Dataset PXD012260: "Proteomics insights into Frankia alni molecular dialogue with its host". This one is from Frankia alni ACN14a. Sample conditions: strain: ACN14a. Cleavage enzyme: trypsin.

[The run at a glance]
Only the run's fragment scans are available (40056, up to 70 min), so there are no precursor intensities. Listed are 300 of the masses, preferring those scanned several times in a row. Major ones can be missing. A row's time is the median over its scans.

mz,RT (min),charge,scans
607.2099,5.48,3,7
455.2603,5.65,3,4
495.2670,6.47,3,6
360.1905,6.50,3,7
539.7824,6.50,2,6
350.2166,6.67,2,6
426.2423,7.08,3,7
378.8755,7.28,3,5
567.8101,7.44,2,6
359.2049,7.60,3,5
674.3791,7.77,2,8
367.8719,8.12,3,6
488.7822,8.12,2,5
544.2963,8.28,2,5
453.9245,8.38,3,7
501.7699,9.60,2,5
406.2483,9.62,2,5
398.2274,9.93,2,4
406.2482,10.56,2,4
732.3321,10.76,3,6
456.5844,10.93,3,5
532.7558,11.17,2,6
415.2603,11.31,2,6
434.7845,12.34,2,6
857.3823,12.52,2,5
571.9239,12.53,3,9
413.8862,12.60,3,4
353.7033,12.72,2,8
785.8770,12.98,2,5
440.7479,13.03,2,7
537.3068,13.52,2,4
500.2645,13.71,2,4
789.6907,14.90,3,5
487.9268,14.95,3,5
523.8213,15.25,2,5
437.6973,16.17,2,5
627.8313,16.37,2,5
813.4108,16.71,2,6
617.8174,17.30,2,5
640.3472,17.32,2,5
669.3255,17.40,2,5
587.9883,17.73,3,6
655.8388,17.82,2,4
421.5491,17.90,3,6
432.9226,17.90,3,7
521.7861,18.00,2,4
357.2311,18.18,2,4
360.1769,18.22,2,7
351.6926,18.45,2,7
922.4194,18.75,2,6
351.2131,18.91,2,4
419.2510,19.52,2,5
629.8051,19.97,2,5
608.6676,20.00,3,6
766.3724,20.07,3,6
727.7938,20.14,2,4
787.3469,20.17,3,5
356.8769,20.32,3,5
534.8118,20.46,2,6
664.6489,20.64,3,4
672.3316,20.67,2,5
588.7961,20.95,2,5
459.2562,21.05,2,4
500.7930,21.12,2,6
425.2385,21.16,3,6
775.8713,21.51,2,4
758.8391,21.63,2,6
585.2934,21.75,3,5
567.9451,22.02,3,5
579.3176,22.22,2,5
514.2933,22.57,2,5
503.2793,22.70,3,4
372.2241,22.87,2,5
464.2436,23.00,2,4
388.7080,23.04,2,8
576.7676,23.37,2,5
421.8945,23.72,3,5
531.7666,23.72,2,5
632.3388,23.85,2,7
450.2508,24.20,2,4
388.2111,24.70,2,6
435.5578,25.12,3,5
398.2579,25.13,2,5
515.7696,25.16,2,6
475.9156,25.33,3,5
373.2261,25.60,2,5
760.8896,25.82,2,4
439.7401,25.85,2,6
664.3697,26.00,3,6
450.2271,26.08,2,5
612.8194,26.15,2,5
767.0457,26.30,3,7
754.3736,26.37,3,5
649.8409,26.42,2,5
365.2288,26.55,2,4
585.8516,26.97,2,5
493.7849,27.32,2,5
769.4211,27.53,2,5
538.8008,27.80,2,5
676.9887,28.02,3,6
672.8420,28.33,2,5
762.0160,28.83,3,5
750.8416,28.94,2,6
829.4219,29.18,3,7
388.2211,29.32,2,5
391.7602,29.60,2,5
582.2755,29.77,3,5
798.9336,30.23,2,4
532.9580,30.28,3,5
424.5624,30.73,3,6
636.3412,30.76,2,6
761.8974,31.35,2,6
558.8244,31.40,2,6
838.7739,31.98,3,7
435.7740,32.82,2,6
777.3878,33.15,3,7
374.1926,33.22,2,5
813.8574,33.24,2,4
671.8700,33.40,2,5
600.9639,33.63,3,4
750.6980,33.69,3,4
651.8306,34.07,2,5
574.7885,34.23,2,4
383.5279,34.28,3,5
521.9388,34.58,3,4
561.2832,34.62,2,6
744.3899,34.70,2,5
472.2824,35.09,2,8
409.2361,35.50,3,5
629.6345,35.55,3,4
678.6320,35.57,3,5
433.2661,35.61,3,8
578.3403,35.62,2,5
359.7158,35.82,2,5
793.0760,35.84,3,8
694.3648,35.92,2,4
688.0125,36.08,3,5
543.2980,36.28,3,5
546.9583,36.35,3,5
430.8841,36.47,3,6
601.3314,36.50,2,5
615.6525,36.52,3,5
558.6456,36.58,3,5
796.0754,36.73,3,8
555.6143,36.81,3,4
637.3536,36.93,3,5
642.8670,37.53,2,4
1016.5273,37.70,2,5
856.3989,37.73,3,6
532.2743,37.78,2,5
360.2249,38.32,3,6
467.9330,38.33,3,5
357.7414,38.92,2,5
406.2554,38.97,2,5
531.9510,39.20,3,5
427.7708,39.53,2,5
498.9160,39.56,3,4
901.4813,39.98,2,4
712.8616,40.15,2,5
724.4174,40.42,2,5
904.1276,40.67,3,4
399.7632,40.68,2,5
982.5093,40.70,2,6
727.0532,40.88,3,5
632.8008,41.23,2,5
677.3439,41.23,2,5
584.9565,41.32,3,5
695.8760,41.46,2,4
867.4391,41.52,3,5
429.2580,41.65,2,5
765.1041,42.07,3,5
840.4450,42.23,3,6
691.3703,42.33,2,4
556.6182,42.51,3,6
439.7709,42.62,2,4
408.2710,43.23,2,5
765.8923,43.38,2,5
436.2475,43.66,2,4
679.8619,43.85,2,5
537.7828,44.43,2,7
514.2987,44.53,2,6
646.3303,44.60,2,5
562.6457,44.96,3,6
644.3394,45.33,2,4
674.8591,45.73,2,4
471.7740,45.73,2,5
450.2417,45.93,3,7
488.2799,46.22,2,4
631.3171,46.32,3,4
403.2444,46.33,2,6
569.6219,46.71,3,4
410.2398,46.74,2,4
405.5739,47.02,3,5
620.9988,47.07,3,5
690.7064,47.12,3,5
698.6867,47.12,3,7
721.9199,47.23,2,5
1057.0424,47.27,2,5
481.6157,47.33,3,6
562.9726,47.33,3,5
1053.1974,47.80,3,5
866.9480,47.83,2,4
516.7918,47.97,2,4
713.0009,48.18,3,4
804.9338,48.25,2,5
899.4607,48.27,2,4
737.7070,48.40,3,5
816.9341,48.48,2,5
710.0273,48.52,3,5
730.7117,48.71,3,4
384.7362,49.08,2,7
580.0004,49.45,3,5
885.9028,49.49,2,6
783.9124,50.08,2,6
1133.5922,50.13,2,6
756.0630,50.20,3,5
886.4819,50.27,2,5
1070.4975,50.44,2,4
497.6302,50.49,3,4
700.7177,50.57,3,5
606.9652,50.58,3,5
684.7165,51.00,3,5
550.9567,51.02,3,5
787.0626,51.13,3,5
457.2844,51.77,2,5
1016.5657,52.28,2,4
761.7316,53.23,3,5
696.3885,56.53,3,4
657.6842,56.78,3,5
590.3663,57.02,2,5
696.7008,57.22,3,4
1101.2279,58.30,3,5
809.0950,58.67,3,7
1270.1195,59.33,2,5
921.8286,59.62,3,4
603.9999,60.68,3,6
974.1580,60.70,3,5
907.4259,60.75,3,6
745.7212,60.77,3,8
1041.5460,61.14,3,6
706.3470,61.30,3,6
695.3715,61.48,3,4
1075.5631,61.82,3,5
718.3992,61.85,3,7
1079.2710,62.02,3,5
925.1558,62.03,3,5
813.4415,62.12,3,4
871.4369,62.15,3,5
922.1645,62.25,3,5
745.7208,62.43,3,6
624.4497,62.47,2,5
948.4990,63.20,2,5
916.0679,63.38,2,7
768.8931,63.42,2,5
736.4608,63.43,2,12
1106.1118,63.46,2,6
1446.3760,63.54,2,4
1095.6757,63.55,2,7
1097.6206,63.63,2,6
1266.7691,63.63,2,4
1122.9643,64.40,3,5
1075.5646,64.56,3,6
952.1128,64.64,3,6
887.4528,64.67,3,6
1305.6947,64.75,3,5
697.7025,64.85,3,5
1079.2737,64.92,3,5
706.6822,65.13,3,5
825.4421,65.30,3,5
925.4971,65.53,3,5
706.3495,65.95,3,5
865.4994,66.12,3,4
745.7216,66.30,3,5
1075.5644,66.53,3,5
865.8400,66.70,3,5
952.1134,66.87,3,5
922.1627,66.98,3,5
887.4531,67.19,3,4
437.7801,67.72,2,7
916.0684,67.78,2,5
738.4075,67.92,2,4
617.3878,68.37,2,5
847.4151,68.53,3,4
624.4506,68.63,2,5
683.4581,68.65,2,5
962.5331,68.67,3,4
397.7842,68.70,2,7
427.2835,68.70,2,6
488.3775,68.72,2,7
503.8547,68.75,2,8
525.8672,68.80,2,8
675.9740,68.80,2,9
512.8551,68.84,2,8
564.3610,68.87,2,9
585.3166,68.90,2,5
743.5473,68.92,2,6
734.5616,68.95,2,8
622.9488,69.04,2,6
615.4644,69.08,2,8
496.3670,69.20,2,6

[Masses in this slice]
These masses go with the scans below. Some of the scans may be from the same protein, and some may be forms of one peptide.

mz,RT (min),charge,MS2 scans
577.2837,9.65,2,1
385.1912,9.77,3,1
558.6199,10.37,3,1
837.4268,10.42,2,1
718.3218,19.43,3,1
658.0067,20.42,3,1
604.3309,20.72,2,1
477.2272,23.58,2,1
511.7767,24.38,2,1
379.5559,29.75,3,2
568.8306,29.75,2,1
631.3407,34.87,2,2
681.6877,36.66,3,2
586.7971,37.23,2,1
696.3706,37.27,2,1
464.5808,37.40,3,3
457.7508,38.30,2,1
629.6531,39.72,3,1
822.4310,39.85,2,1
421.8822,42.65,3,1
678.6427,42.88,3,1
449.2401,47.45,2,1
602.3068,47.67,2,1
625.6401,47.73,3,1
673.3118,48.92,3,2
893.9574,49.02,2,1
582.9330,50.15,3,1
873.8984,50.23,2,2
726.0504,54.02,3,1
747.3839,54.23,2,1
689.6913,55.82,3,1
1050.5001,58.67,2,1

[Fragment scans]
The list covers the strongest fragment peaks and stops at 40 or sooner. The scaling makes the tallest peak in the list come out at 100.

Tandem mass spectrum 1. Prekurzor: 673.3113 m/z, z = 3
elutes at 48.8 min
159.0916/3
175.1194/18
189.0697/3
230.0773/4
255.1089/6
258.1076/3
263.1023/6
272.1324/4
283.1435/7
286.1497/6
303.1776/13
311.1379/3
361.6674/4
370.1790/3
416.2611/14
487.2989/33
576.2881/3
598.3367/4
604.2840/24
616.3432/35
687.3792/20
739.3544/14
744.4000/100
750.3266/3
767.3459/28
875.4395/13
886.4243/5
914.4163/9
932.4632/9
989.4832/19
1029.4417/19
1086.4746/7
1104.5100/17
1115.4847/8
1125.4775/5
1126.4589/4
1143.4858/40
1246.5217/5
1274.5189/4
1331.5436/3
Potential peptides:
1) DRFGQYFDGGMGAEALQR (prob. 99%)
Protein: DNA-directed RNA polymerase subunit beta' (rpoC, Q0RRS9)
Fragment ions:
- y1, 175.12
- y2, 303.18
- y3, 416.26
- y4, 487.30
- y5, 616.34
- y6, 687.38
- y7, 744.40
- y8, 875.44
- y9, 932.46
- y10, 989.48
- y11, 1104.51
- b2, 272.13
- b5, 604.28
- b6, 767.35
- b7, 914.42
- b8, 1029.44
- b10, 1143.49
- b11, 1274.52
- b12, 1331.54
- y2-NH3, 286.15
- y5-H2O, 598.34
- b2-NH3, 255.11
- b6-NH3, 750.33
- b10-H2O, 1125.48
- b10-NH3, 1126.46
- a5, 576.29
- a6, 739.35
- a7, 886.42
- a10, 1115.48
- int(GM), 189.07
- int(DGG), 230.08
- int(GAE), 258.11
- int(FD), 263.10
- int(YF-CO), 283.14
- int(YF), 311.14

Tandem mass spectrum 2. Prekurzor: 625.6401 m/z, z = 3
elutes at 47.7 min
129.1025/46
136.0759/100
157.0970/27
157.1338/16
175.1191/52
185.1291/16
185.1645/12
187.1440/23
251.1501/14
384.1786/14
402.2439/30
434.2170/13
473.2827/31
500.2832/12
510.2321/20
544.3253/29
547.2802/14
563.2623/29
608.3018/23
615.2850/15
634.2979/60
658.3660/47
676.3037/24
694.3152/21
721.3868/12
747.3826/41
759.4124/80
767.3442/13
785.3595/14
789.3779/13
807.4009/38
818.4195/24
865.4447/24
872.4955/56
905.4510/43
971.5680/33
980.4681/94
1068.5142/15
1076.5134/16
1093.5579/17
Potential peptides:
1) LHSGDPSLYSALAEQMR (prob. 99%)
Protein: Precorrin-4 C11-methyltransferase (Precorrin-3 methylase) (cobM, Q0RNA5)
Fragment ions:
- y1, 175.12
- y3, 434.22
- y4, 563.26
- y5, 634.30
- y6, 747.38
- y7, 818.42
- y8, 905.45
- y9, 1068.51
- b2, 251.15
- b5, 510.23
- b7, 694.32
- b8, 807.40
- b7-H2O, 676.30
- Y immonium, 136.08
Probable second peptide in the scan: LAC(cam)AAGASTVVLTNAAGGLR, 3+, precursor 625.00. Ions: b2 185.13, y4 402.24, y5 473.28, y7 658.37, y8 759.41, y9 872.50, y10 971.57

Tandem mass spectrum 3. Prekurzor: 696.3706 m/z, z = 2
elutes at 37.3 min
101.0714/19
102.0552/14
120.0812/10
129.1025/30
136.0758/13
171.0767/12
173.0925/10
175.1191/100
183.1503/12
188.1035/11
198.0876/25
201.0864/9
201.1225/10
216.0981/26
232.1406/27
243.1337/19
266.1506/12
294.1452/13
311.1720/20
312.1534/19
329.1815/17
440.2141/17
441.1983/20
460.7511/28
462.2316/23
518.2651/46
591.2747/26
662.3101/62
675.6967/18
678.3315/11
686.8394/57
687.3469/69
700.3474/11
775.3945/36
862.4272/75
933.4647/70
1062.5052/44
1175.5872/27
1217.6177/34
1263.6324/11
Potential peptides:
1) KIDDLDRVFDR (prob. 99%)
Protein: DNA-directed RNA polymerase subunit beta' (rpoC, Q0RRS9)
Fragment ions:
- y1, 175.12
- y7++, 460.75
- y8++, 518.27
- y10, 1263.63
- b6, 700.35
- b10, 1217.62
- F immonium, 120.08
Probable second peptide in the scan: QSLEASLAETEGR, 2+, precursor 695.84. Ions: b2 216.10, y2 232.14, b3 329.18, y4 462.23, y5 591.27, y6 662.31, y7 775.39, y8 862.43, y9 933.46, y10 1062.51, y11 1175.59

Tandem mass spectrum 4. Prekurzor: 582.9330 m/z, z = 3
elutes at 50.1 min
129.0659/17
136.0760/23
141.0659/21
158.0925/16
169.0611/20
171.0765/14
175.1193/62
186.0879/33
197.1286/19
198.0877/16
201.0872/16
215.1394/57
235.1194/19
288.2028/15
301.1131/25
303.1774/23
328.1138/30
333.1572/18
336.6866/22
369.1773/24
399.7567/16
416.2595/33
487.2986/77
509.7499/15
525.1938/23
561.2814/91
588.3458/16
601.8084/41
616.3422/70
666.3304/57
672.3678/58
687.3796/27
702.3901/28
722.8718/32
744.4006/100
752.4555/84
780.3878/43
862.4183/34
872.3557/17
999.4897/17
Compared with scan 1, the neutral mass is about 271.13 Da lighter. Shared peaks include that scan's y1, y2, y3, y4, y5, y6 and y7. Moved by the same mass: that scan's b5 to 333.16 (b3 here), b10 to 872.36 (b8 here).
Potential peptides:
1) FGQYFDGGMGAEALQR (prob. 99%)
Protein: DNA-directed RNA polymerase subunit beta' (rpoC, Q0RRS9)
Fragment ions:
- y1, 175.12
- y2, 303.18
- y3, 416.26
- y4, 487.30
- y5, 616.34
- y6, 687.38
- y7, 744.40
- b3, 333.16
- b8, 872.36
- y1-NH3, 158.09
- Y immonium, 136.08

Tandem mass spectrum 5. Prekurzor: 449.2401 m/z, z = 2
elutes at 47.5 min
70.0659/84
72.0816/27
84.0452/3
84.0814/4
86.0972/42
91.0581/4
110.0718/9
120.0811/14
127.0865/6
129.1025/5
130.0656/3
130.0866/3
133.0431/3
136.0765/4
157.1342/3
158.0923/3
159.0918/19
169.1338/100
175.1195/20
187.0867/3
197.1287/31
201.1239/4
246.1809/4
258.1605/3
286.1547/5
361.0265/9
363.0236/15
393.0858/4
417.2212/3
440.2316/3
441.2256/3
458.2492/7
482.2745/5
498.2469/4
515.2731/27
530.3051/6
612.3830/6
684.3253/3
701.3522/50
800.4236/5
Potential peptides:
1) PVWGPWR (prob. 99%)
Protein: Demethylmenaquinone methyltransferase (menG, Q0RRX2)
Fragment ions:
- y1, 175.12
- y3, 458.25
- y4, 515.27
- y5, 701.35
- y6, 800.42
- b2, 197.13
- b4, 440.23
- y1-NH3, 158.09
- y3-NH3, 441.23
- y4-NH3, 498.25
- y5-NH3, 684.33
- a2, 169.13
- int(VW-CO), 258.16
- int(VW), 286.15
- P immonium, 70.07
- V immonium, 72.08
- W immonium, 159.09

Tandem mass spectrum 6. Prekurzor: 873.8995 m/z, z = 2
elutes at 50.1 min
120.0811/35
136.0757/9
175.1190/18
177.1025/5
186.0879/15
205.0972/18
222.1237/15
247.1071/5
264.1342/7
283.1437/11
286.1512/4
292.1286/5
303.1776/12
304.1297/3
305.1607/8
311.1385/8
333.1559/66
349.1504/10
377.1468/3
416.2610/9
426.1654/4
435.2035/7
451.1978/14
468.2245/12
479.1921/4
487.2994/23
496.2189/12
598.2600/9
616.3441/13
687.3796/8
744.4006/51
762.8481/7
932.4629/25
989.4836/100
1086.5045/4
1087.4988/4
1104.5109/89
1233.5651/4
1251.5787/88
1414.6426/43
Same neutral mass as scan 4, at another charge and at about the same time. Recurring here: scan 4's b3, y1, y2, y3, y4, y5, y6 and y7.
Potential peptides:
1) FGQYFDGGMGAEALQR (prob. 99%)
Protein: DNA-directed RNA polymerase subunit beta' (rpoC, Q0RRS9)
Fragment ions:
- y1, 175.12
- y2, 303.18
- y3, 416.26
- y4, 487.30
- y5, 616.34
- y6, 687.38
- y7, 744.40
- y9, 932.46
- y10, 989.48
- y11, 1104.51
- y12, 1251.58
- y13, 1414.64
- b2, 205.10
- b3, 333.16
- b4, 496.22
- y2-NH3, 286.15
- y11-H2O, 1086.50
- y12-H2O, 1233.57
- y14-H2O++, 762.85
- b4-NH3, 479.19
- a2, 177.10
- a3, 305.16
- a4, 468.22
- int(GQ), 186.09
- int(QY-CO), 264.13
- int(YF-CO), 283.14
- int(QY), 292.13
- int(YF), 311.14
- int(GQY), 349.15
- int(FDGG), 377.15
- int(YFD), 426.17
- F immonium, 120.08
- Y immonium, 136.08
- y11-H2O 13C, 1087.50

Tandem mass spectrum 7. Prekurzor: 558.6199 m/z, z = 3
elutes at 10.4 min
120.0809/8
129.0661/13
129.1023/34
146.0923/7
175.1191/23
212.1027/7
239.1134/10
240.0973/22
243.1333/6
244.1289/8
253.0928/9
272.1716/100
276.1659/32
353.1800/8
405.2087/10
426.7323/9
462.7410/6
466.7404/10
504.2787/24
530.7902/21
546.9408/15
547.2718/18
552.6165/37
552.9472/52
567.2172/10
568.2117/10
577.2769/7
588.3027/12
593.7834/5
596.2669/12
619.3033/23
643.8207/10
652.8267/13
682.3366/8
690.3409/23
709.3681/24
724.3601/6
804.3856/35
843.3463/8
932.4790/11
Potential peptides:
1) QQLEDKKNADVETR (prob. 99%)
Protein: DNA-directed RNA polymerase subunit beta' (rpoC, Q0RRS9)
Fragment ions:
- y1, 175.12
- y2, 276.17
- y3, 405.21
- y4, 504.28
- y5, 619.30
- y6, 690.34
- y7, 804.39
- y8, 932.48
- y8++, 466.74
- y9++, 530.79
- y10++, 588.30
- y11++, 652.83
- y12++, 709.37
- y4-NH3++, 244.13
- y11-H2O++, 643.82
- b2-H2O, 239.11
- b2-NH3, 240.10
- b3-NH3, 353.18
- b5-H2O, 596.27
- b6-H2O, 724.36
- b7-H2O++, 426.73
- b10-NH3++, 577.28
- prec-H2O+++, 552.62
- prec-NH3+++, 552.95
- int(LE), 243.13

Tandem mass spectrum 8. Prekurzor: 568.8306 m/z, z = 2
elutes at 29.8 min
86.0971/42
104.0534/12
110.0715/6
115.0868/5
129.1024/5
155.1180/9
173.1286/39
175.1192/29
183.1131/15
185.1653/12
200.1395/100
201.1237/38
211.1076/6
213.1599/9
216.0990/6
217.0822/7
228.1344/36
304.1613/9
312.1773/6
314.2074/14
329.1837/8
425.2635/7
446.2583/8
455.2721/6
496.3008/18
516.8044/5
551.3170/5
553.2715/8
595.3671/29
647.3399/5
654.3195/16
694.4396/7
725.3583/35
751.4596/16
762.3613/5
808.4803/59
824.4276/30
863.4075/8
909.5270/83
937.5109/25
Potential peptides:
1) NLTGGVVALHR (prob. 99%)
Protein: Demethylmenaquinone methyltransferase (menG, Q0RRX2)
Fragment ions:
- y1, 175.12
- y2, 312.18
- y3, 425.26
- y4, 496.30
- y5, 595.37
- y6, 694.44
- y7, 751.46
- y8, 808.48
- y9, 909.53
- y9++, 455.27
- b2, 228.13
- b3, 329.18
- y9-H2O++, 446.26
- b2-NH3, 211.11
- a2, 200.14
- int(TGG), 216.10
- L/I immonium, 86.10
- H immonium, 110.07
Probable second peptide in the scan: TVIVATGSAYR, 2+, precursor 569.32. Ions: b2 201.12, b3 314.21, y5 553.27, y6 654.32, y7 725.36, y8 824.43, y9 937.51

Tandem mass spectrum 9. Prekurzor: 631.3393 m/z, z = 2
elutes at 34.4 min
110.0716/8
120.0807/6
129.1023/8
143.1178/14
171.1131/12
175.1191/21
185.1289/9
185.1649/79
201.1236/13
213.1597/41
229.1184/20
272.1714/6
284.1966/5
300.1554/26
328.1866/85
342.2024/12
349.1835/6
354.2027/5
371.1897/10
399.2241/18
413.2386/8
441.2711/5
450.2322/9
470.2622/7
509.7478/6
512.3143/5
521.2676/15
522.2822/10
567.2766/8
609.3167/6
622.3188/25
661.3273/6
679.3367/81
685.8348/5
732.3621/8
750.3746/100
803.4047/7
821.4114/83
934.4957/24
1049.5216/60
Potential peptides:
1) VLDLAAGTATSSR (prob. 99%)
Protein: Demethylmenaquinone methyltransferase (menG, Q0RRX2)
Fragment ions:
- y1, 175.12
- y3, 349.18
- y4, 450.23
- y5, 521.27
- y6, 622.32
- y7, 679.34
- y8, 750.37
- y9, 821.41
- y10, 934.50
- y11, 1049.52
- b2, 213.16
- b3, 328.19
- b4, 441.27
- y7-H2O, 661.33
- y8-H2O, 732.36
- y9-H2O, 803.40
- a2, 185.16
- int(LA), 185.13
- int(LD-CO), 201.12
- int(LD), 229.12
- int(DLA), 300.16
- int(LDL), 342.20
- int(DLAA), 371.19
- int(LDLA), 413.24

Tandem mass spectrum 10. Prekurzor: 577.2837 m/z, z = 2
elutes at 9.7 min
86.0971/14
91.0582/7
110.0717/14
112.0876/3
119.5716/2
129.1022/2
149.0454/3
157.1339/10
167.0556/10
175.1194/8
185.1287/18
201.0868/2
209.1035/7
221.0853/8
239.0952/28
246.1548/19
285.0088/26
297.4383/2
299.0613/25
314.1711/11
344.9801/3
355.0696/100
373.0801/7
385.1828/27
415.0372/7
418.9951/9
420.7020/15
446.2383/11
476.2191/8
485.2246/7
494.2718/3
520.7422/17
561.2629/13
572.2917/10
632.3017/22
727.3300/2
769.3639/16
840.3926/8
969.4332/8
Potential peptides:
1) IAEAHADAEAR (prob. 99%)
Protein: Uncharacterized protein (FRAAL3687, Q0RJI2)
Fragment ions:
- y1, 175.12
- y2, 246.15
- y4, 446.24
- y5, 561.26
- y6, 632.30
- y7, 769.36
- y7++, 385.18
- y8, 840.39
- y8++, 420.70
- y9, 969.43
- y9++, 485.22
- y10++, 520.74
- b2, 185.13
- b3, 314.17
- y9-H2O++, 476.22
- a2, 157.13
- int(AE), 201.09
- int(AH), 209.10
- L/I immonium, 86.10
- H immonium, 110.07
- R-NH3 immonium, 112.09

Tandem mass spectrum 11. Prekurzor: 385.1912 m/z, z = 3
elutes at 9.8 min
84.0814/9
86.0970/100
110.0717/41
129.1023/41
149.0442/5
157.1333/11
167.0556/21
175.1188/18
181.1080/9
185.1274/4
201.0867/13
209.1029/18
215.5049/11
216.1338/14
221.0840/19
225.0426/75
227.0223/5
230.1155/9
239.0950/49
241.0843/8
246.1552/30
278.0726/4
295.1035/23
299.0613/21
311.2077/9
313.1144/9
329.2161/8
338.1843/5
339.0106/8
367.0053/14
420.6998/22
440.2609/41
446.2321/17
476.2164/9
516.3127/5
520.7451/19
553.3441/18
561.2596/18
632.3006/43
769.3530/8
Same neutral mass as scan 10, at another charge and at about the same time. Recurring here: scan 10's y1, y2, y4, y5, y6, y7, y8++ and y10++.
Potential peptides:
1) IAEAHADAEAR (prob. 99%)
Protein: Uncharacterized protein (FRAAL3687, Q0RJI2)
Fragment ions:
- y1, 175.12
- y2, 246.16
- y4, 446.23
- y5, 561.26
- y6, 632.30
- y7, 769.35
- y8++, 420.70
- y10++, 520.75
- b2, 185.13
- y9-H2O++, 476.22
- a2, 157.13
- int(AH-CO), 181.11
- int(AE), 201.09
- int(AH), 209.10
- L/I immonium, 86.10
- H immonium, 110.07

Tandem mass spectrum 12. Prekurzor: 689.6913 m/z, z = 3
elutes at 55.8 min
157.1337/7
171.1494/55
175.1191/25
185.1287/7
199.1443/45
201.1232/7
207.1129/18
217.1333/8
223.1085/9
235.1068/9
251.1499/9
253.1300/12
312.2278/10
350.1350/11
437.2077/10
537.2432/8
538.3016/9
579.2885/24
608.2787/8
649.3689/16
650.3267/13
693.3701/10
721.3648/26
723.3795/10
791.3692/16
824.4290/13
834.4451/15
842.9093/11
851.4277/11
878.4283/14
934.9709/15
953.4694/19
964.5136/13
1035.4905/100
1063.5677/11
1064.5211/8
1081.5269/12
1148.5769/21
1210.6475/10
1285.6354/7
Potential peptides:
1) VVLAGGDGLHLPFPDAAFDR (prob. 99%)
Protein: Demethylmenaquinone methyltransferase (menG, Q0RRX2)
Fragment ions:
- y1, 175.12
- y5, 579.29
- y7, 791.37
- y9, 1035.49
- y10, 1148.58
- y11, 1285.64
- y16++, 842.91
- y17++, 878.43
- y18++, 934.97
- b2, 199.14
- b3, 312.23
- a2, 171.15
- int(LA-CO), 157.13
- int(LA), 185.13
- int(LH), 251.15

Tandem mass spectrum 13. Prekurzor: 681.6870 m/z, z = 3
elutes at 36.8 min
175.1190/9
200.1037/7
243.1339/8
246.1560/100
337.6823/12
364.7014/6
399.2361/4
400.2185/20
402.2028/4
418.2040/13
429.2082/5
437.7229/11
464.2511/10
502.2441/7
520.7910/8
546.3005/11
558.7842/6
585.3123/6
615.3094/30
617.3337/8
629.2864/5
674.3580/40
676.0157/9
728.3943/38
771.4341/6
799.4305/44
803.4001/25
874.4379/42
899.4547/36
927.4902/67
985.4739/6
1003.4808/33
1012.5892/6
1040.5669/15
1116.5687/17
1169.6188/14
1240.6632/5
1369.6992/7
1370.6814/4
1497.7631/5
Potential peptides:
1) RLETDLAQLEAEGAKGDAR (prob. 99%)
Protein: DNA-directed RNA polymerase subunit beta' (rpoC, Q0RRS9)
Fragment ions:
- y1, 175.12
- y2, 246.16
- y4, 418.20
- y5, 546.30
- y6, 617.33
- y7, 674.36
- y7++, 337.68
- y8, 803.40
- y8++, 402.20
- y9, 874.44
- y9++, 437.72
- y10, 1003.48
- y10++, 502.24
- y11, 1116.57
- y11++, 558.78
- b3, 399.24
- b5, 615.31
- b6, 728.39
- b6++, 364.70
- b7, 799.43
- b7++, 400.22
- b8, 927.49
- b8++, 464.25
- b9, 1040.57
- b9++, 520.79
- b10, 1169.62
- b10++, 585.31
- b11, 1240.66
- b12, 1369.70
- b14, 1497.76
- b17++, 899.45
- y9-NH3++, 429.21
- y10-H2O, 985.47
- a7, 771.43
- prec-NH3+++, 676.02
- int(AQ), 200.10
- int(LE), 243.13

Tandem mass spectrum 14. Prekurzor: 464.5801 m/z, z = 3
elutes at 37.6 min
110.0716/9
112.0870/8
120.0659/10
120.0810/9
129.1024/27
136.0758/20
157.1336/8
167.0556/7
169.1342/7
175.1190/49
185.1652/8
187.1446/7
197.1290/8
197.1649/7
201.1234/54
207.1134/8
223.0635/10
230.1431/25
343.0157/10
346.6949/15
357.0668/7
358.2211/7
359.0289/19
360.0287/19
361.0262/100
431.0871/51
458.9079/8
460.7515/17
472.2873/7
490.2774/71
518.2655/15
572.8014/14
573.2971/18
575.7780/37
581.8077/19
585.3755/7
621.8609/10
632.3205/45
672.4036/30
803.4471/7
The same neutral mass as scan 3, in a different charge state and at about the same time. Recurring here: that scan's y1, y7++ and y8++.
Potential peptides:
1) KIDDLDRVFDR (prob. 99%)
Protein: DNA-directed RNA polymerase subunit beta' (rpoC, Q0RRS9)
Fragment ions:
- y1, 175.12
- y5++, 346.69
- y7++, 460.75
- y8++, 518.27
- y9++, 575.78
- y10++, 632.32
- prec-NH3+++, 458.91
- R-NH3 immonium, 112.09
- F immonium, 120.08

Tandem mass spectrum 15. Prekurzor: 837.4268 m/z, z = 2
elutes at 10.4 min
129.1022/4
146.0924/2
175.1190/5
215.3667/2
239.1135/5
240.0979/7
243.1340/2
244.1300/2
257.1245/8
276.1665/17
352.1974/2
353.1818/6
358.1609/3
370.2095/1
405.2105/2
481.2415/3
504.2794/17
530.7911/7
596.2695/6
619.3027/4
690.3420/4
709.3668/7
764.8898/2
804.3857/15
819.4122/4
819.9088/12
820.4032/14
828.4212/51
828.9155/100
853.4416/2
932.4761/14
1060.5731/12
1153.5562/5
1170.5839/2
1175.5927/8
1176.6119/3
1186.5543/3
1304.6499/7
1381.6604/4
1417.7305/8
Same neutral mass as scan 7, at another charge and at about the same time. Recurring here: that scan's y3, y4, y5, y6, y7, y8, y9++ and y12++.
Potential peptides:
1) QQLEDKKNADVETR (prob. 99%)
Protein: DNA-directed RNA polymerase subunit beta' (rpoC, Q0RRS9)
Fragment ions:
- y1, 175.12
- y2, 276.17
- y3, 405.21
- y4, 504.28
- y5, 619.30
- y6, 690.34
- y7, 804.39
- y8, 932.48
- y9, 1060.57
- y9++, 530.79
- y10, 1175.59
- y11, 1304.65
- y12, 1417.73
- y12++, 709.37
- b2, 257.12
- b3, 370.21
- b10, 1170.58
- y13-NH3++, 764.89
- b2-H2O, 239.11
- b2-NH3, 240.10
- b3-H2O, 352.20
- b3-NH3, 353.18
- b4-H2O, 481.24
- b5-H2O, 596.27
- b7-NH3, 853.44
- b10-NH3, 1153.56
- b12-NH3, 1381.66
- prec-H2O++, 828.42
- prec-NH3++, 828.92
- int(LE), 243.13
- int(DK), 244.13
- int(LED), 358.16

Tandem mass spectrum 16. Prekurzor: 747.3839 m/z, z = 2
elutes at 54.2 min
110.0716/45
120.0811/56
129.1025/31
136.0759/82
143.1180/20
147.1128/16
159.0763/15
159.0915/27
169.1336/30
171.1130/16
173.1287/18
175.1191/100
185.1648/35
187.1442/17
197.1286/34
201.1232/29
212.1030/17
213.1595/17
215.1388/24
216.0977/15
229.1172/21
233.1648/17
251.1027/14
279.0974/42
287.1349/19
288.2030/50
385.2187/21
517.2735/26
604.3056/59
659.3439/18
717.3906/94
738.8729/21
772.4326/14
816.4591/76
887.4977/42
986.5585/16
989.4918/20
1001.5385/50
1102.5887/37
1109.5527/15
Potential peptides:
1) YDLTNAVLSGGLDR (prob. 99%)
Protein: Demethylmenaquinone methyltransferase (menG, Q0RRX2)
Fragment ions:
- y1, 175.12
- y5, 517.27
- y6, 604.31
- y7, 717.39
- y8, 816.46
- y9, 887.50
- y10, 1001.54
- y11, 1102.59
- b2, 279.10
- y3-H2O, 385.22
- a2, 251.10
- prec-NH3++, 738.87
- int(AV-CO), 143.12
- int(AV), 171.11
- int(LS-CO), 173.13
- int(VL-CO), 185.16
- int(LT-CO), 187.14
- int(LT-H2O), 197.13
- int(LS), 201.12
- int(VL), 213.16
- int(LT), 215.14
- int(TN), 216.10
- int(DL), 229.12
- Y immonium, 136.08
Probable second peptide in the scan: ASAGLDLDTDTGHTLLGALQDR, 3+, precursor 747.38. Ions: b2 159.08, b4 287.13, y6 659.34, y7 772.43, y9 986.56

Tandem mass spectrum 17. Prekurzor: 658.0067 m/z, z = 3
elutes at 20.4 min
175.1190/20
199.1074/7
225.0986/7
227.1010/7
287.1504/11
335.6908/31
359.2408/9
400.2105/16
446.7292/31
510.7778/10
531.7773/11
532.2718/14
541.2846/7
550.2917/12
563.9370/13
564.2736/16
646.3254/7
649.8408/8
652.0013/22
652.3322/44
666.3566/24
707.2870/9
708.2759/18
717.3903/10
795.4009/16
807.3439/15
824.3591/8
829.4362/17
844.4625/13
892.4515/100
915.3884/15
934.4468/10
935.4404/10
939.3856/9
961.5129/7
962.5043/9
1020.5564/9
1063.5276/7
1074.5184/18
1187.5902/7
Potential peptides:
1) QWSHGEVKKPETINYR (prob. 99%)
Protein: DNA-directed RNA polymerase subunit beta' (rpoC, Q0RRS9)
Fragment ions:
- y1, 175.12
- y5, 666.36
- y6, 795.40
- y7, 892.45
- y7++, 446.73
- y8, 1020.56
- y8++, 510.78
- y12++, 717.39
- y14++, 829.44
- b6-H2O, 707.29
- b6-NH3, 708.28
- b7-NH3, 807.34
- b8-H2O, 934.45
- b8-NH3, 935.44
- b9-NH3, 1063.53
- b9-H2O++, 531.78
- b9-NH3++, 532.27
- a2, 287.15
- prec-H2O+++, 652.00
- prec-NH3+++, 652.33
- int(PE-CO), 199.11
- int(SH), 225.10
- int(PE), 227.10

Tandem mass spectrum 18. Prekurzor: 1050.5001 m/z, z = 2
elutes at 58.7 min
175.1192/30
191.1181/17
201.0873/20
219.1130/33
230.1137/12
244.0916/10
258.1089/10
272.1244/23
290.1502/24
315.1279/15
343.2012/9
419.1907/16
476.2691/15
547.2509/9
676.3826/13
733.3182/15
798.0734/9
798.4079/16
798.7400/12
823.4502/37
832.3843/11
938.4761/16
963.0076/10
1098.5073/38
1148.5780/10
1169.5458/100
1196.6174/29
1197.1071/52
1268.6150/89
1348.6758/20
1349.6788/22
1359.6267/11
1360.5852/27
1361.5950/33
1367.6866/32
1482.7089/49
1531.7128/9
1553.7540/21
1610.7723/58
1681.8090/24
Potential peptides:
1) AFAEAGADVVAC(cam)DFSLGMLR (prob. 99%)
Protein: Demethylmenaquinone methyltransferase (menG, Q0RRX2)
Fragment ions:
- y1, 175.12
- y4, 476.27
- y6, 676.38
- y7, 823.45
- y8, 938.48
- y9, 1098.51
- y10, 1169.55
- y11, 1268.62
- y12, 1367.69
- y13, 1482.71
- y14, 1553.75
- y15, 1610.77
- y16, 1681.81
- b2, 219.11
- b3, 290.15
- b4, 419.19
- b6, 547.25
- b8, 733.32
- b9, 832.38
- y12-H2O, 1349.68
- a2, 191.12
- int(AE), 201.09
- int(GAD), 244.09
- int(EAG), 258.11
- int(AEA), 272.12
- int(AGAD), 315.13

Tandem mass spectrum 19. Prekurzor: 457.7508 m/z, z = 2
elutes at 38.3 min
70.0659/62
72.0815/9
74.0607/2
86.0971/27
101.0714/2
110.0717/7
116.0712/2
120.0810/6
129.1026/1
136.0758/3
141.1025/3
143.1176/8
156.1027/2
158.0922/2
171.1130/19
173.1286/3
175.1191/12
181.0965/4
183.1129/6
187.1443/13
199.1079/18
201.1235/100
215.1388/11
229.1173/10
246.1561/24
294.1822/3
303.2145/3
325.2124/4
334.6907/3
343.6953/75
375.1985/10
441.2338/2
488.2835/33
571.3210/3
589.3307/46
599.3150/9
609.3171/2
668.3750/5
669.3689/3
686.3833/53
Potential peptides:
1) DLPTLEAR (prob. 99%)
Protein: DNA-directed RNA polymerase subunit beta' (rpoC, Q0RRS9)
Fragment ions:
- y1, 175.12
- y2, 246.16
- y3, 375.20
- y4, 488.28
- y5, 589.33
- y6, 686.38
- y6++, 343.70
- b2, 229.12
- y1-NH3, 158.09
- y5-H2O, 571.32
- y6-H2O, 668.38
- y6-H2O++, 334.69
- a2, 201.12
- int(PT-CO), 171.11
- int(PT-H2O), 181.10
- int(TL-CO), 187.14
- int(PT), 199.11
- int(TL), 215.14
- int(PTLE), 441.23
- P immonium, 70.07
- T immonium, 74.06
- L/I immonium, 86.10

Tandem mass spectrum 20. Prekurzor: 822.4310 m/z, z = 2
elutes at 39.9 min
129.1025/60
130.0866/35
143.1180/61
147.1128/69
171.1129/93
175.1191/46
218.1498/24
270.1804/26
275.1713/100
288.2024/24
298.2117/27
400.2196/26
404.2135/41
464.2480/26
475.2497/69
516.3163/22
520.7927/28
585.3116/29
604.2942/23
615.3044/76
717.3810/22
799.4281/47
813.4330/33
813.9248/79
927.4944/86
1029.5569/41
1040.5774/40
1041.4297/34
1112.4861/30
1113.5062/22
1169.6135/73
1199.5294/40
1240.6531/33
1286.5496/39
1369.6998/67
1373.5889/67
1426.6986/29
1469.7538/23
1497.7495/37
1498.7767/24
Against scan 13, the neutral mass is about 399.19 Da lighter. The peaks in common include that scan's b8++, b9, b9++, b10, b10++, b11, b12 and b14. Moved by the same mass: that scan's y5 to 147.11 (y1 here), y7 to 275.17 (y3 here), y8 to 404.21 (y4 here), y9 to 475.25 (y5 here), y10 to 604.29 (y6 here).
Potential peptides:
1) RLETDLAQLEAEGAK (prob. 99%)
Protein: DNA-directed RNA polymerase subunit beta' (rpoC, Q0RRS9)
Fragment ions:
- y1, 147.11
- y2, 218.15
- y3, 275.17
- y4, 404.21
- y5, 475.25
- y6, 604.29
- y7, 717.38
- y10, 1029.56
- b5, 615.30
- b7, 799.43
- b7++, 400.22
- b8, 927.49
- b8++, 464.25
- b9, 1040.58
- b9++, 520.79
- b10, 1169.61
- b10++, 585.31
- b11, 1240.65
- b12, 1369.70
- b13, 1426.70
- b14, 1497.75
- y1-H2O, 129.10
- y1-NH3, 130.09
- y14-H2O, 1469.75
- prec-H2O++, 813.43
- prec-NH3++, 813.92

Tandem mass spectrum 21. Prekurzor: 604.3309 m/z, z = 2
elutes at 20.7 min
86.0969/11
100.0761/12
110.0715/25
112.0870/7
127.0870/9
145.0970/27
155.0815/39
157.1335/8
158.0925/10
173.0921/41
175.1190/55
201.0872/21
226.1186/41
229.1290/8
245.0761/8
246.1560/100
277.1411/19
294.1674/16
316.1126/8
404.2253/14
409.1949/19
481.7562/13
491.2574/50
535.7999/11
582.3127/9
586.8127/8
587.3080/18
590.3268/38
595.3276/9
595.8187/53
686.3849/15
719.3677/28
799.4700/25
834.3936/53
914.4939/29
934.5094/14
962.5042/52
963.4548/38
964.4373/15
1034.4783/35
Relative to scan 19, this peptide measures about 293.16 Da heavier. Recurring here: scan 19's y1, y2 and y6.
Potential peptides:
1) HRDLPTLEAR (prob. 99%)
Protein: DNA-directed RNA polymerase subunit beta' (rpoC, Q0RRS9)
Fragment ions:
- y1, 175.12
- y2, 246.16
- y6, 686.38
- y7, 799.47
- y8, 914.49
- y9++, 535.80
- b2, 294.17
- b3, 409.19
- b8, 962.50
- b8++, 481.76
- y1-NH3, 158.09
- y2-NH3, 229.13
- b2-NH3, 277.14
- a8, 934.51
- prec-H2O++, 595.33
- prec-NH3++, 595.82
- int(EA), 201.09
- L/I immonium, 86.10
- H immonium, 110.07
- R-NH3 immonium, 112.09
Probable second peptide in the scan: ATAEDEVSSAAR, 2+, precursor 603.78. Ions: b2 173.09, y4 404.23, y5 491.26, y6 590.33, y7 719.37, y8 834.39, y10 1034.48

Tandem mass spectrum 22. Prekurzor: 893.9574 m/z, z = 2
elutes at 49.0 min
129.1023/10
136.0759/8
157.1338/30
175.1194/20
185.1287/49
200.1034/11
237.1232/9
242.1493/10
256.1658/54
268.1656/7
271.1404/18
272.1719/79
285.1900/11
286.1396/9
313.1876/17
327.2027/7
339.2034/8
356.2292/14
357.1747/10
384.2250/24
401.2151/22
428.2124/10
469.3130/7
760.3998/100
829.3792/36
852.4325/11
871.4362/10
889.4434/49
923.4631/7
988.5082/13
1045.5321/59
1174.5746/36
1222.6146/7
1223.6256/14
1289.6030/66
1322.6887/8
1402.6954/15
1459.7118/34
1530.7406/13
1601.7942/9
Potential peptides:
1) AIAAGLDEGVEPYVEPR at M+1 (prob. 99%)
Protein: Membrane protein (Partial) (FRAAL5539, Q0RED8)
Fragment ions:
- y1, 175.12
- y2, 272.17
- y3, 401.22
- y6, 760.40
- y7, 889.44
- y8, 988.51
- y9, 1045.53
- y10, 1174.57
- y11, 1289.60
- y12, 1402.70
- y13, 1459.71
- y14, 1530.74
- y15, 1601.79
- b2, 185.13
- b3, 256.17
- b4, 327.20
- b5, 384.23
- y7-H2O, 871.44
- a2, 157.13
- a5, 356.23
- int(AAG), 200.10
- int(AGL), 242.15
- int(GLD), 286.14
- int(IAAG), 313.19
- int(AGLD), 357.17
- Y immonium, 136.08

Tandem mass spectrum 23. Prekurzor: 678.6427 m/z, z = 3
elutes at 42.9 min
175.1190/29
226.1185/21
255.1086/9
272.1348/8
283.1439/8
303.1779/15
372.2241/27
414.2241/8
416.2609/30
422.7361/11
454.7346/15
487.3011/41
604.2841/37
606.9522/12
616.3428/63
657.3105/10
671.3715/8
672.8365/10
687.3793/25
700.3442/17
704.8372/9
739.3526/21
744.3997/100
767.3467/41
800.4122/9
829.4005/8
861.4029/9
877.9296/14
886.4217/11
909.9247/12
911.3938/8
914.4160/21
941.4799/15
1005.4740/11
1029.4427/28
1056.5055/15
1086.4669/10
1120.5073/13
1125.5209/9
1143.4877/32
Against scan 1, the neutral mass is about 15.99 Da heavier. Recurring here: that scan's b10, y1, y2, y3, y4, y5, y6 and y7. Moved by the same mass: that scan's y10 to 1005.47, y11 to 1120.51.
Potential peptides:
1) DRFGQYFDGGM(ox)GAEALQR (prob. 99%)
Protein: DNA-directed RNA polymerase subunit beta' (rpoC, Q0RRS9)
Fragment ions:
- y1, 175.12
- y2, 303.18
- y3, 416.26
- y4, 487.30
- y5, 616.34
- y6, 687.38
- y7, 744.40
- y10, 1005.47
- y11, 1120.51
- b2, 272.13
- b5, 604.28
- b6, 767.35
- b7, 914.42
- b8, 1029.44
- b9, 1086.47
- b10, 1143.49
- y10-CH4SO, 941.48
- y11-CH4SO, 1056.51
- b2-NH3, 255.11
- a6, 739.35
- a7, 886.42
- prec-CH4SO+++, 657.31

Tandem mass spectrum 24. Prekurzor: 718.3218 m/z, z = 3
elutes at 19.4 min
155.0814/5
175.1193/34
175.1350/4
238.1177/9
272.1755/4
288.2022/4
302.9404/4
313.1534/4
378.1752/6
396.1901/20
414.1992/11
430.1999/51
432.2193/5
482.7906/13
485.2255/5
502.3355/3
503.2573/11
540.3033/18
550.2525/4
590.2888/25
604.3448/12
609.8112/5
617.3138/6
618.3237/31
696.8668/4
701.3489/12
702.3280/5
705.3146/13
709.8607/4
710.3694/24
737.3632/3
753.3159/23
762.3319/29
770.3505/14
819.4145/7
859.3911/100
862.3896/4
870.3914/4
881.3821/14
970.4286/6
Potential peptides: none found

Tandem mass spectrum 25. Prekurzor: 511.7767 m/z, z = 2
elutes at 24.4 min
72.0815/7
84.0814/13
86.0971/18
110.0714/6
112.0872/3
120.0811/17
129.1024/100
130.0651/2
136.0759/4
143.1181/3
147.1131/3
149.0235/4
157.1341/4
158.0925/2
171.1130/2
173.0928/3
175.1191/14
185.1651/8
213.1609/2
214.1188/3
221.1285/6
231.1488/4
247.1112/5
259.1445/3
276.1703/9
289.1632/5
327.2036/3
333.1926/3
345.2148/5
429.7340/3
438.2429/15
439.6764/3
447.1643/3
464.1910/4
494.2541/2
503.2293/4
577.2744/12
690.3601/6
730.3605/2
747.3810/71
Potential peptides:
1) FKGIIC(cam)ER (prob. 99%)
Protein: DNA-directed RNA polymerase subunit beta' (rpoC, Q0RRS9)
Fragment ions:
- y1, 175.12
- y3, 464.19
- y4, 577.27
- y5, 690.36
- y6, 747.38
- y7++, 438.24
- b2, 276.17
- b3, 333.19
- y1-NH3, 158.09
- y3-NH3, 447.16
- y6-NH3, 730.36
- y7-NH3++, 429.73
- b2-NH3, 259.14
- int(GI-CO), 143.12
- int(GI), 171.11
- K-NH3 immonium, 84.08
- L/I immonium, 86.10
- R-NH3 immonium, 112.09
- F immonium, 120.08

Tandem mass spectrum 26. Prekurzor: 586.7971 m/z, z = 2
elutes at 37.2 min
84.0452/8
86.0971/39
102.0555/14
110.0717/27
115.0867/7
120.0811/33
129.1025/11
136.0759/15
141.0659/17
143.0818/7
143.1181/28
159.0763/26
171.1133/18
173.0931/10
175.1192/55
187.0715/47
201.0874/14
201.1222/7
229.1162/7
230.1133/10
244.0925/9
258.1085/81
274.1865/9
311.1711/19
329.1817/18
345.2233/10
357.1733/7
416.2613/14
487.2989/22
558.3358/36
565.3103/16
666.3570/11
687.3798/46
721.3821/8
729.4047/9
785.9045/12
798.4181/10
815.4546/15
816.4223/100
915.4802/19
Potential peptides:
1) ADAVEEAAAAVR (prob. 99%)
Protein: Uncharacterized protein (FRAAL3687, Q0RJI2)
Fragment ions:
- y1, 175.12
- y2, 274.19
- y3, 345.22
- y4, 416.26
- y5, 487.30
- y6, 558.34
- y7, 687.38
- y8, 816.42
- b2, 187.07
- b3, 258.11
- b4, 357.17
- y8-H2O, 798.42
- a2, 159.08
- a3, 230.11
- a4, 329.18
- int(AA-CO), 115.09
- int(AA), 143.08
- int(AV-CO), 143.12
- int(AV), 171.11
- int(EA-CO), 173.09
- int(EA), 201.09
- int(VE-CO), 201.12
- int(VE), 229.12
- E-H2O immonium, 84.05
- E immonium, 102.06

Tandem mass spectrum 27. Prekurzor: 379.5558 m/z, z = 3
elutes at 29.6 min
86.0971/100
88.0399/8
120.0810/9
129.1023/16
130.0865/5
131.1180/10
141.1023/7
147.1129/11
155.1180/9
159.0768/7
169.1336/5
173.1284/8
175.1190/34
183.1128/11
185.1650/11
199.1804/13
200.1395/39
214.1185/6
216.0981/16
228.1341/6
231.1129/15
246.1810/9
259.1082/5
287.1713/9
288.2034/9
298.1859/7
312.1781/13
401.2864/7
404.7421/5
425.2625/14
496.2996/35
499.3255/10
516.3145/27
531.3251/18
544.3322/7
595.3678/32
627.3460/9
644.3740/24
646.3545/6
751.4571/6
The same neutral mass as scan 8, at another charge and at about the same time. Recurring here: scan 8's b2, y1, y2, y3, y4, y5 and y7.
Potential peptides:
1) NLTGGVVALHR (prob. 99%)
Protein: Demethylmenaquinone methyltransferase (menG, Q0RRX2)
Fragment ions:
- y1, 175.12
- y2, 312.18
- y3, 425.26
- y4, 496.30
- y5, 595.37
- y5++, 298.19
- y7, 751.46
- y8++, 404.74
- b2, 228.13
- a2, 200.14
- int(TG), 159.08
- int(GGV), 214.12
- int(TGG), 216.10
- L/I immonium, 86.10

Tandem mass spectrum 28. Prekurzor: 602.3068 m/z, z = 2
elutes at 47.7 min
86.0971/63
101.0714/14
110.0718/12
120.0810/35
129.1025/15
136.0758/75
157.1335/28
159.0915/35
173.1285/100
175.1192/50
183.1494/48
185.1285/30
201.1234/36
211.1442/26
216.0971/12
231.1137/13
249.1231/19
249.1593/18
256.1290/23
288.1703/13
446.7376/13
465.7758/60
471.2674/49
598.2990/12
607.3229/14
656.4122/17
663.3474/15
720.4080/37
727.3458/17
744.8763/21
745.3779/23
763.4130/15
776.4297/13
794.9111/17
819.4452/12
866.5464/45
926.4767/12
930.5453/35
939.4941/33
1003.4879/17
Potential peptides:
1) TVYLEYLM(ox)R (prob. 99%)
Protein: Demethylmenaquinone methyltransferase (menG, Q0RRX2)
Fragment ions:
- y1, 175.12
- y4, 598.30
- y5, 727.35
- y7, 1003.49
- b2, 201.12
- y5-CH4SO, 663.35
- y6-CH4SO, 776.43
- y7-CH4SO, 939.49
- a2, 173.13
- L/I immonium, 86.10
- Y immonium, 136.08

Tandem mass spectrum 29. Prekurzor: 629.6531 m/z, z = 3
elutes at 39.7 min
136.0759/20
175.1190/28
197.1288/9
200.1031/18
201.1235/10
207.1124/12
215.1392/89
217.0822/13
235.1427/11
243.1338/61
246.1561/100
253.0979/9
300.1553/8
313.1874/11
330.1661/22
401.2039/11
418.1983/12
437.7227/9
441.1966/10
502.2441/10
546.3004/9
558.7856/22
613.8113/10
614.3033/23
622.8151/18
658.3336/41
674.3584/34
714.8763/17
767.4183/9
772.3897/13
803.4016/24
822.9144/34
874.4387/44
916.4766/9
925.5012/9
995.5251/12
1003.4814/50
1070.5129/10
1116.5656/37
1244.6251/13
Against scan 13, the neutral mass is about 156.10 Da lighter. The peaks in common include scan 13's y7, y8, y9, y9++, y10, y10++, y11 and y11++. Shifted by that mass: that scan's b3 to 243.13 (b2 here).
Potential peptides:
1) LETDLAQLEAEGAKGDAR (prob. 99%)
Protein: DNA-directed RNA polymerase subunit beta' (rpoC, Q0RRS9)
Fragment ions:
- y1, 175.12
- y2, 246.16
- y5, 546.30
- y7, 674.36
- y8, 803.40
- y9, 874.44
- y9++, 437.72
- y10, 1003.48
- y10++, 502.24
- y11, 1116.57
- y11++, 558.79
- y12, 1244.63
- y12++, 622.82
- y13++, 658.33
- y14++, 714.88
- y15++, 772.39
- y16++, 822.91
- b2, 243.13
- y12-H2O++, 613.81
- y12-NH3++, 614.30
- b4-H2O, 441.20
- a2, 215.14
- int(AQ), 200.10
- int(TD), 217.08
- int(DLA), 300.16
- int(LAQ), 313.19
- int(TDL), 330.17
- int(TDLA), 401.20

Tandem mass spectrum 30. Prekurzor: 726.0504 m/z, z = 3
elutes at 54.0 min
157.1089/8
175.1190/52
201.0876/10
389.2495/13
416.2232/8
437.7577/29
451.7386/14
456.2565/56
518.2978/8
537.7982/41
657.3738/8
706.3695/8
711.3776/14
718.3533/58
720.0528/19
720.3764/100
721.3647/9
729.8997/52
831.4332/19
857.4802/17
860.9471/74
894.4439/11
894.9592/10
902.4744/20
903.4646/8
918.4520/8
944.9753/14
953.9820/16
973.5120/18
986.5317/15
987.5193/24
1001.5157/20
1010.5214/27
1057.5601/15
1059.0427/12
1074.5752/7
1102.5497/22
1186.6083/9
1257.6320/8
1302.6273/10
Potential peptides:
1) RLADFDLAAEAESLRETIR (prob. 99%)
Protein: DNA-directed RNA polymerase subunit beta' (rpoC, Q0RRS9)
Fragment ions:
- y1, 175.12
- y3, 389.25
- y4, 518.30
- y7++, 437.76
- y9, 1074.58
- y9++, 537.80
- y13++, 729.90
- y15++, 860.95
- y16++, 918.45
- y17++, 953.98
- y18++, 1010.52
- b4, 456.26
- b6, 718.35
- b7, 831.43
- b7++, 416.22
- b8, 902.47
- b8++, 451.74
- b9, 973.51
- b10, 1102.55
- b12, 1302.63
- b16++, 894.44
- b17++, 944.98
- b18++, 1001.52
- y1-H2O, 157.11
- y5-NH3, 657.37
- y7-NH3, 857.48
- y8-NH3, 986.53
- y9-NH3, 1057.56
- y10-NH3, 1186.61
- y11-NH3, 1257.63
- prec-H2O+++, 720.05
- prec-NH3+++, 720.38
- int(AE), 201.09

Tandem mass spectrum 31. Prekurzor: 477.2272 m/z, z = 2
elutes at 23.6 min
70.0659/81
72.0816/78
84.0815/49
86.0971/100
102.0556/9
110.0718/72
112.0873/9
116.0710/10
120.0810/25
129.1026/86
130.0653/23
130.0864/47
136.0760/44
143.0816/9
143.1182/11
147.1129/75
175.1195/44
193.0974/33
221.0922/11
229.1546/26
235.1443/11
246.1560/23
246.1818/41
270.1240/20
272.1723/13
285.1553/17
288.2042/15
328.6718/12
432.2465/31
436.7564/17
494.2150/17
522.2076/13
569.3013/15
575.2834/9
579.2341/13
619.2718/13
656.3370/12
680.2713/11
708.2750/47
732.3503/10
Potential peptides:
1) (pyro)-QWSHGEVK (prob. 99%)
Protein: DNA-directed RNA polymerase subunit beta' (rpoC, Q0RRS9)
Fragment ions:
- y1, 147.11
- y2, 246.18
- y4, 432.25
- y5, 569.30
- y5++, 285.16
- y6, 656.34
- y6++, 328.67
- b4, 522.21
- b5, 579.23
- b6, 708.28
- y1-H2O, 129.10
- y1-NH3, 130.09
- y2-NH3, 229.15
- a2, 270.12
- a4, 494.22
- V immonium, 72.08
- K-NH3 immonium, 84.08
- E immonium, 102.06
- H immonium, 110.07

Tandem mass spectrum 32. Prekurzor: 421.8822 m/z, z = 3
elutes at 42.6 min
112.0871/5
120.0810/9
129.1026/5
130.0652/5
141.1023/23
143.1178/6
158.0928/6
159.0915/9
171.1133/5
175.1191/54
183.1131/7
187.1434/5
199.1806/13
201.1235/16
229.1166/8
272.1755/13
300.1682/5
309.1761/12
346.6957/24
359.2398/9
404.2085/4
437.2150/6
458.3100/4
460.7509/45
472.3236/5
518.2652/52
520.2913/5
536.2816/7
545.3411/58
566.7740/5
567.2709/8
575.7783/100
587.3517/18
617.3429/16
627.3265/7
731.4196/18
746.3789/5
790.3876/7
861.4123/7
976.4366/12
Against scan 14, this peptide measures about 128.09 Da lighter. The peaks in common include scan 14's y1, y5++, y7++, y8++ and y9++.
Potential peptides:
1) IDDLDRVFDR (prob. 99%)
Protein: DNA-directed RNA polymerase subunit beta' (rpoC, Q0RRS9)
Fragment ions:
- y1, 175.12
- y3, 437.22
- y4, 536.28
- y5++, 346.70
- y6++, 404.21
- y7++, 460.75
- y8++, 518.27
- y9++, 575.78
- b2, 229.12
- y1-NH3, 158.09
- y6-NH3, 790.39
- y9-H2O++, 566.77
- y9-NH3++, 567.27
- a2, 201.12
- R-NH3 immonium, 112.09
- F immonium, 120.08
Probable second peptide in the scan: IWSVIAR, 2+, precursor 422.76. Ions: b2 300.17, y3 359.24, y4 458.31, y5 545.34, y6 731.42

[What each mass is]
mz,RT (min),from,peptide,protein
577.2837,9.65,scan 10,IAEAHADAEAR,Uncharacterized protein (Q0RJI2)
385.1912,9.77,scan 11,IAEAHADAEAR,Uncharacterized protein (Q0RJI2)
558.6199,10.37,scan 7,QQLEDKKNADVETR,rpoC
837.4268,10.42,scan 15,QQLEDKKNADVETR,rpoC
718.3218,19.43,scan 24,unknown,-
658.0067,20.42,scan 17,QWSHGEVKKPETINYR,rpoC
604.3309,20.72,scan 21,HRDLPTLEAR,rpoC
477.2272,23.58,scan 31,(pyro)-QWSHGEVK,rpoC
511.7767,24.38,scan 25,FKGIIC(cam)ER,rpoC
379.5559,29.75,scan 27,NLTGGVVALHR,menG
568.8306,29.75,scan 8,NLTGGVVALHR,menG
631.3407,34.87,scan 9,VLDLAAGTATSSR,menG
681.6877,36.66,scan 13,RLETDLAQLEAEGAKGDAR,rpoC
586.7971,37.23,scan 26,ADAVEEAAAAVR,Uncharacterized protein (Q0RJI2)
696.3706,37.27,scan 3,KIDDLDRVFDR,rpoC
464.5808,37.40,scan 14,KIDDLDRVFDR,rpoC
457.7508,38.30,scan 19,DLPTLEAR,rpoC
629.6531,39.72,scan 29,LETDLAQLEAEGAKGDAR,rpoC
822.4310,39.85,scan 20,RLETDLAQLEAEGAK,rpoC
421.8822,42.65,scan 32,IDDLDRVFDR,rpoC
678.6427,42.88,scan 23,DRFGQYFDGGM(ox)GAEALQR,rpoC
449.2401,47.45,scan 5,PVWGPWR,menG
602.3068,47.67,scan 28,TVYLEYLM(ox)R,menG
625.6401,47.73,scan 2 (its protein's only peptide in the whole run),LHSGDPSLYSALAEQMR,cobM (rests on one peptide)
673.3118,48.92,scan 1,DRFGQYFDGGMGAEALQR,rpoC
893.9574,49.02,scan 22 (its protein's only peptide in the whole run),AIAAGLDEGVEPYVEPR at M+1,Membrane protein (Partial) (Q0RED8) (rests on one peptide)
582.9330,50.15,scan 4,FGQYFDGGMGAEALQR,rpoC
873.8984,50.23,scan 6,FGQYFDGGMGAEALQR,rpoC
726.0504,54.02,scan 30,RLADFDLAAEAESLRETIR,rpoC
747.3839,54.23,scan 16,YDLTNAVLSGGLDR,menG
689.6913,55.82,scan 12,VVLAGGDGLHLPFPDAAFDR,menG
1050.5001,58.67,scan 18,AFAEAGADVVAC(cam)DFSLGMLR,menG

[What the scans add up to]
- Scans 1, 3, 4, 6, 7, 13, 14, 15, 17, 19, 20, 21, 23, 25, 29, 30, 31 and 32: 14 peptides of DNA-directed RNA polymerase subunit beta' (rpoC, Q0RRS9). These scans cover residues 22-37, 70-77, 145-154, 160-173, 176-194, 215-225 and 246-282 of its 1296 residues.
- Scans 5, 8, 9, 12, 16, 18, 27 and 28: 7 peptides of Demethylmenaquinone methyltransferase (menG, Q0RRX2). These scans cover residues 24-37, 55-87, 157-176, 214-229 and 277-287 of its 292 residues.
- Scans 10, 11 and 26: 2 peptides of Uncharacterized protein (FRAAL3687, Q0RJI2). These scans cover residues 295-306 and 345-355 of its 521 residues.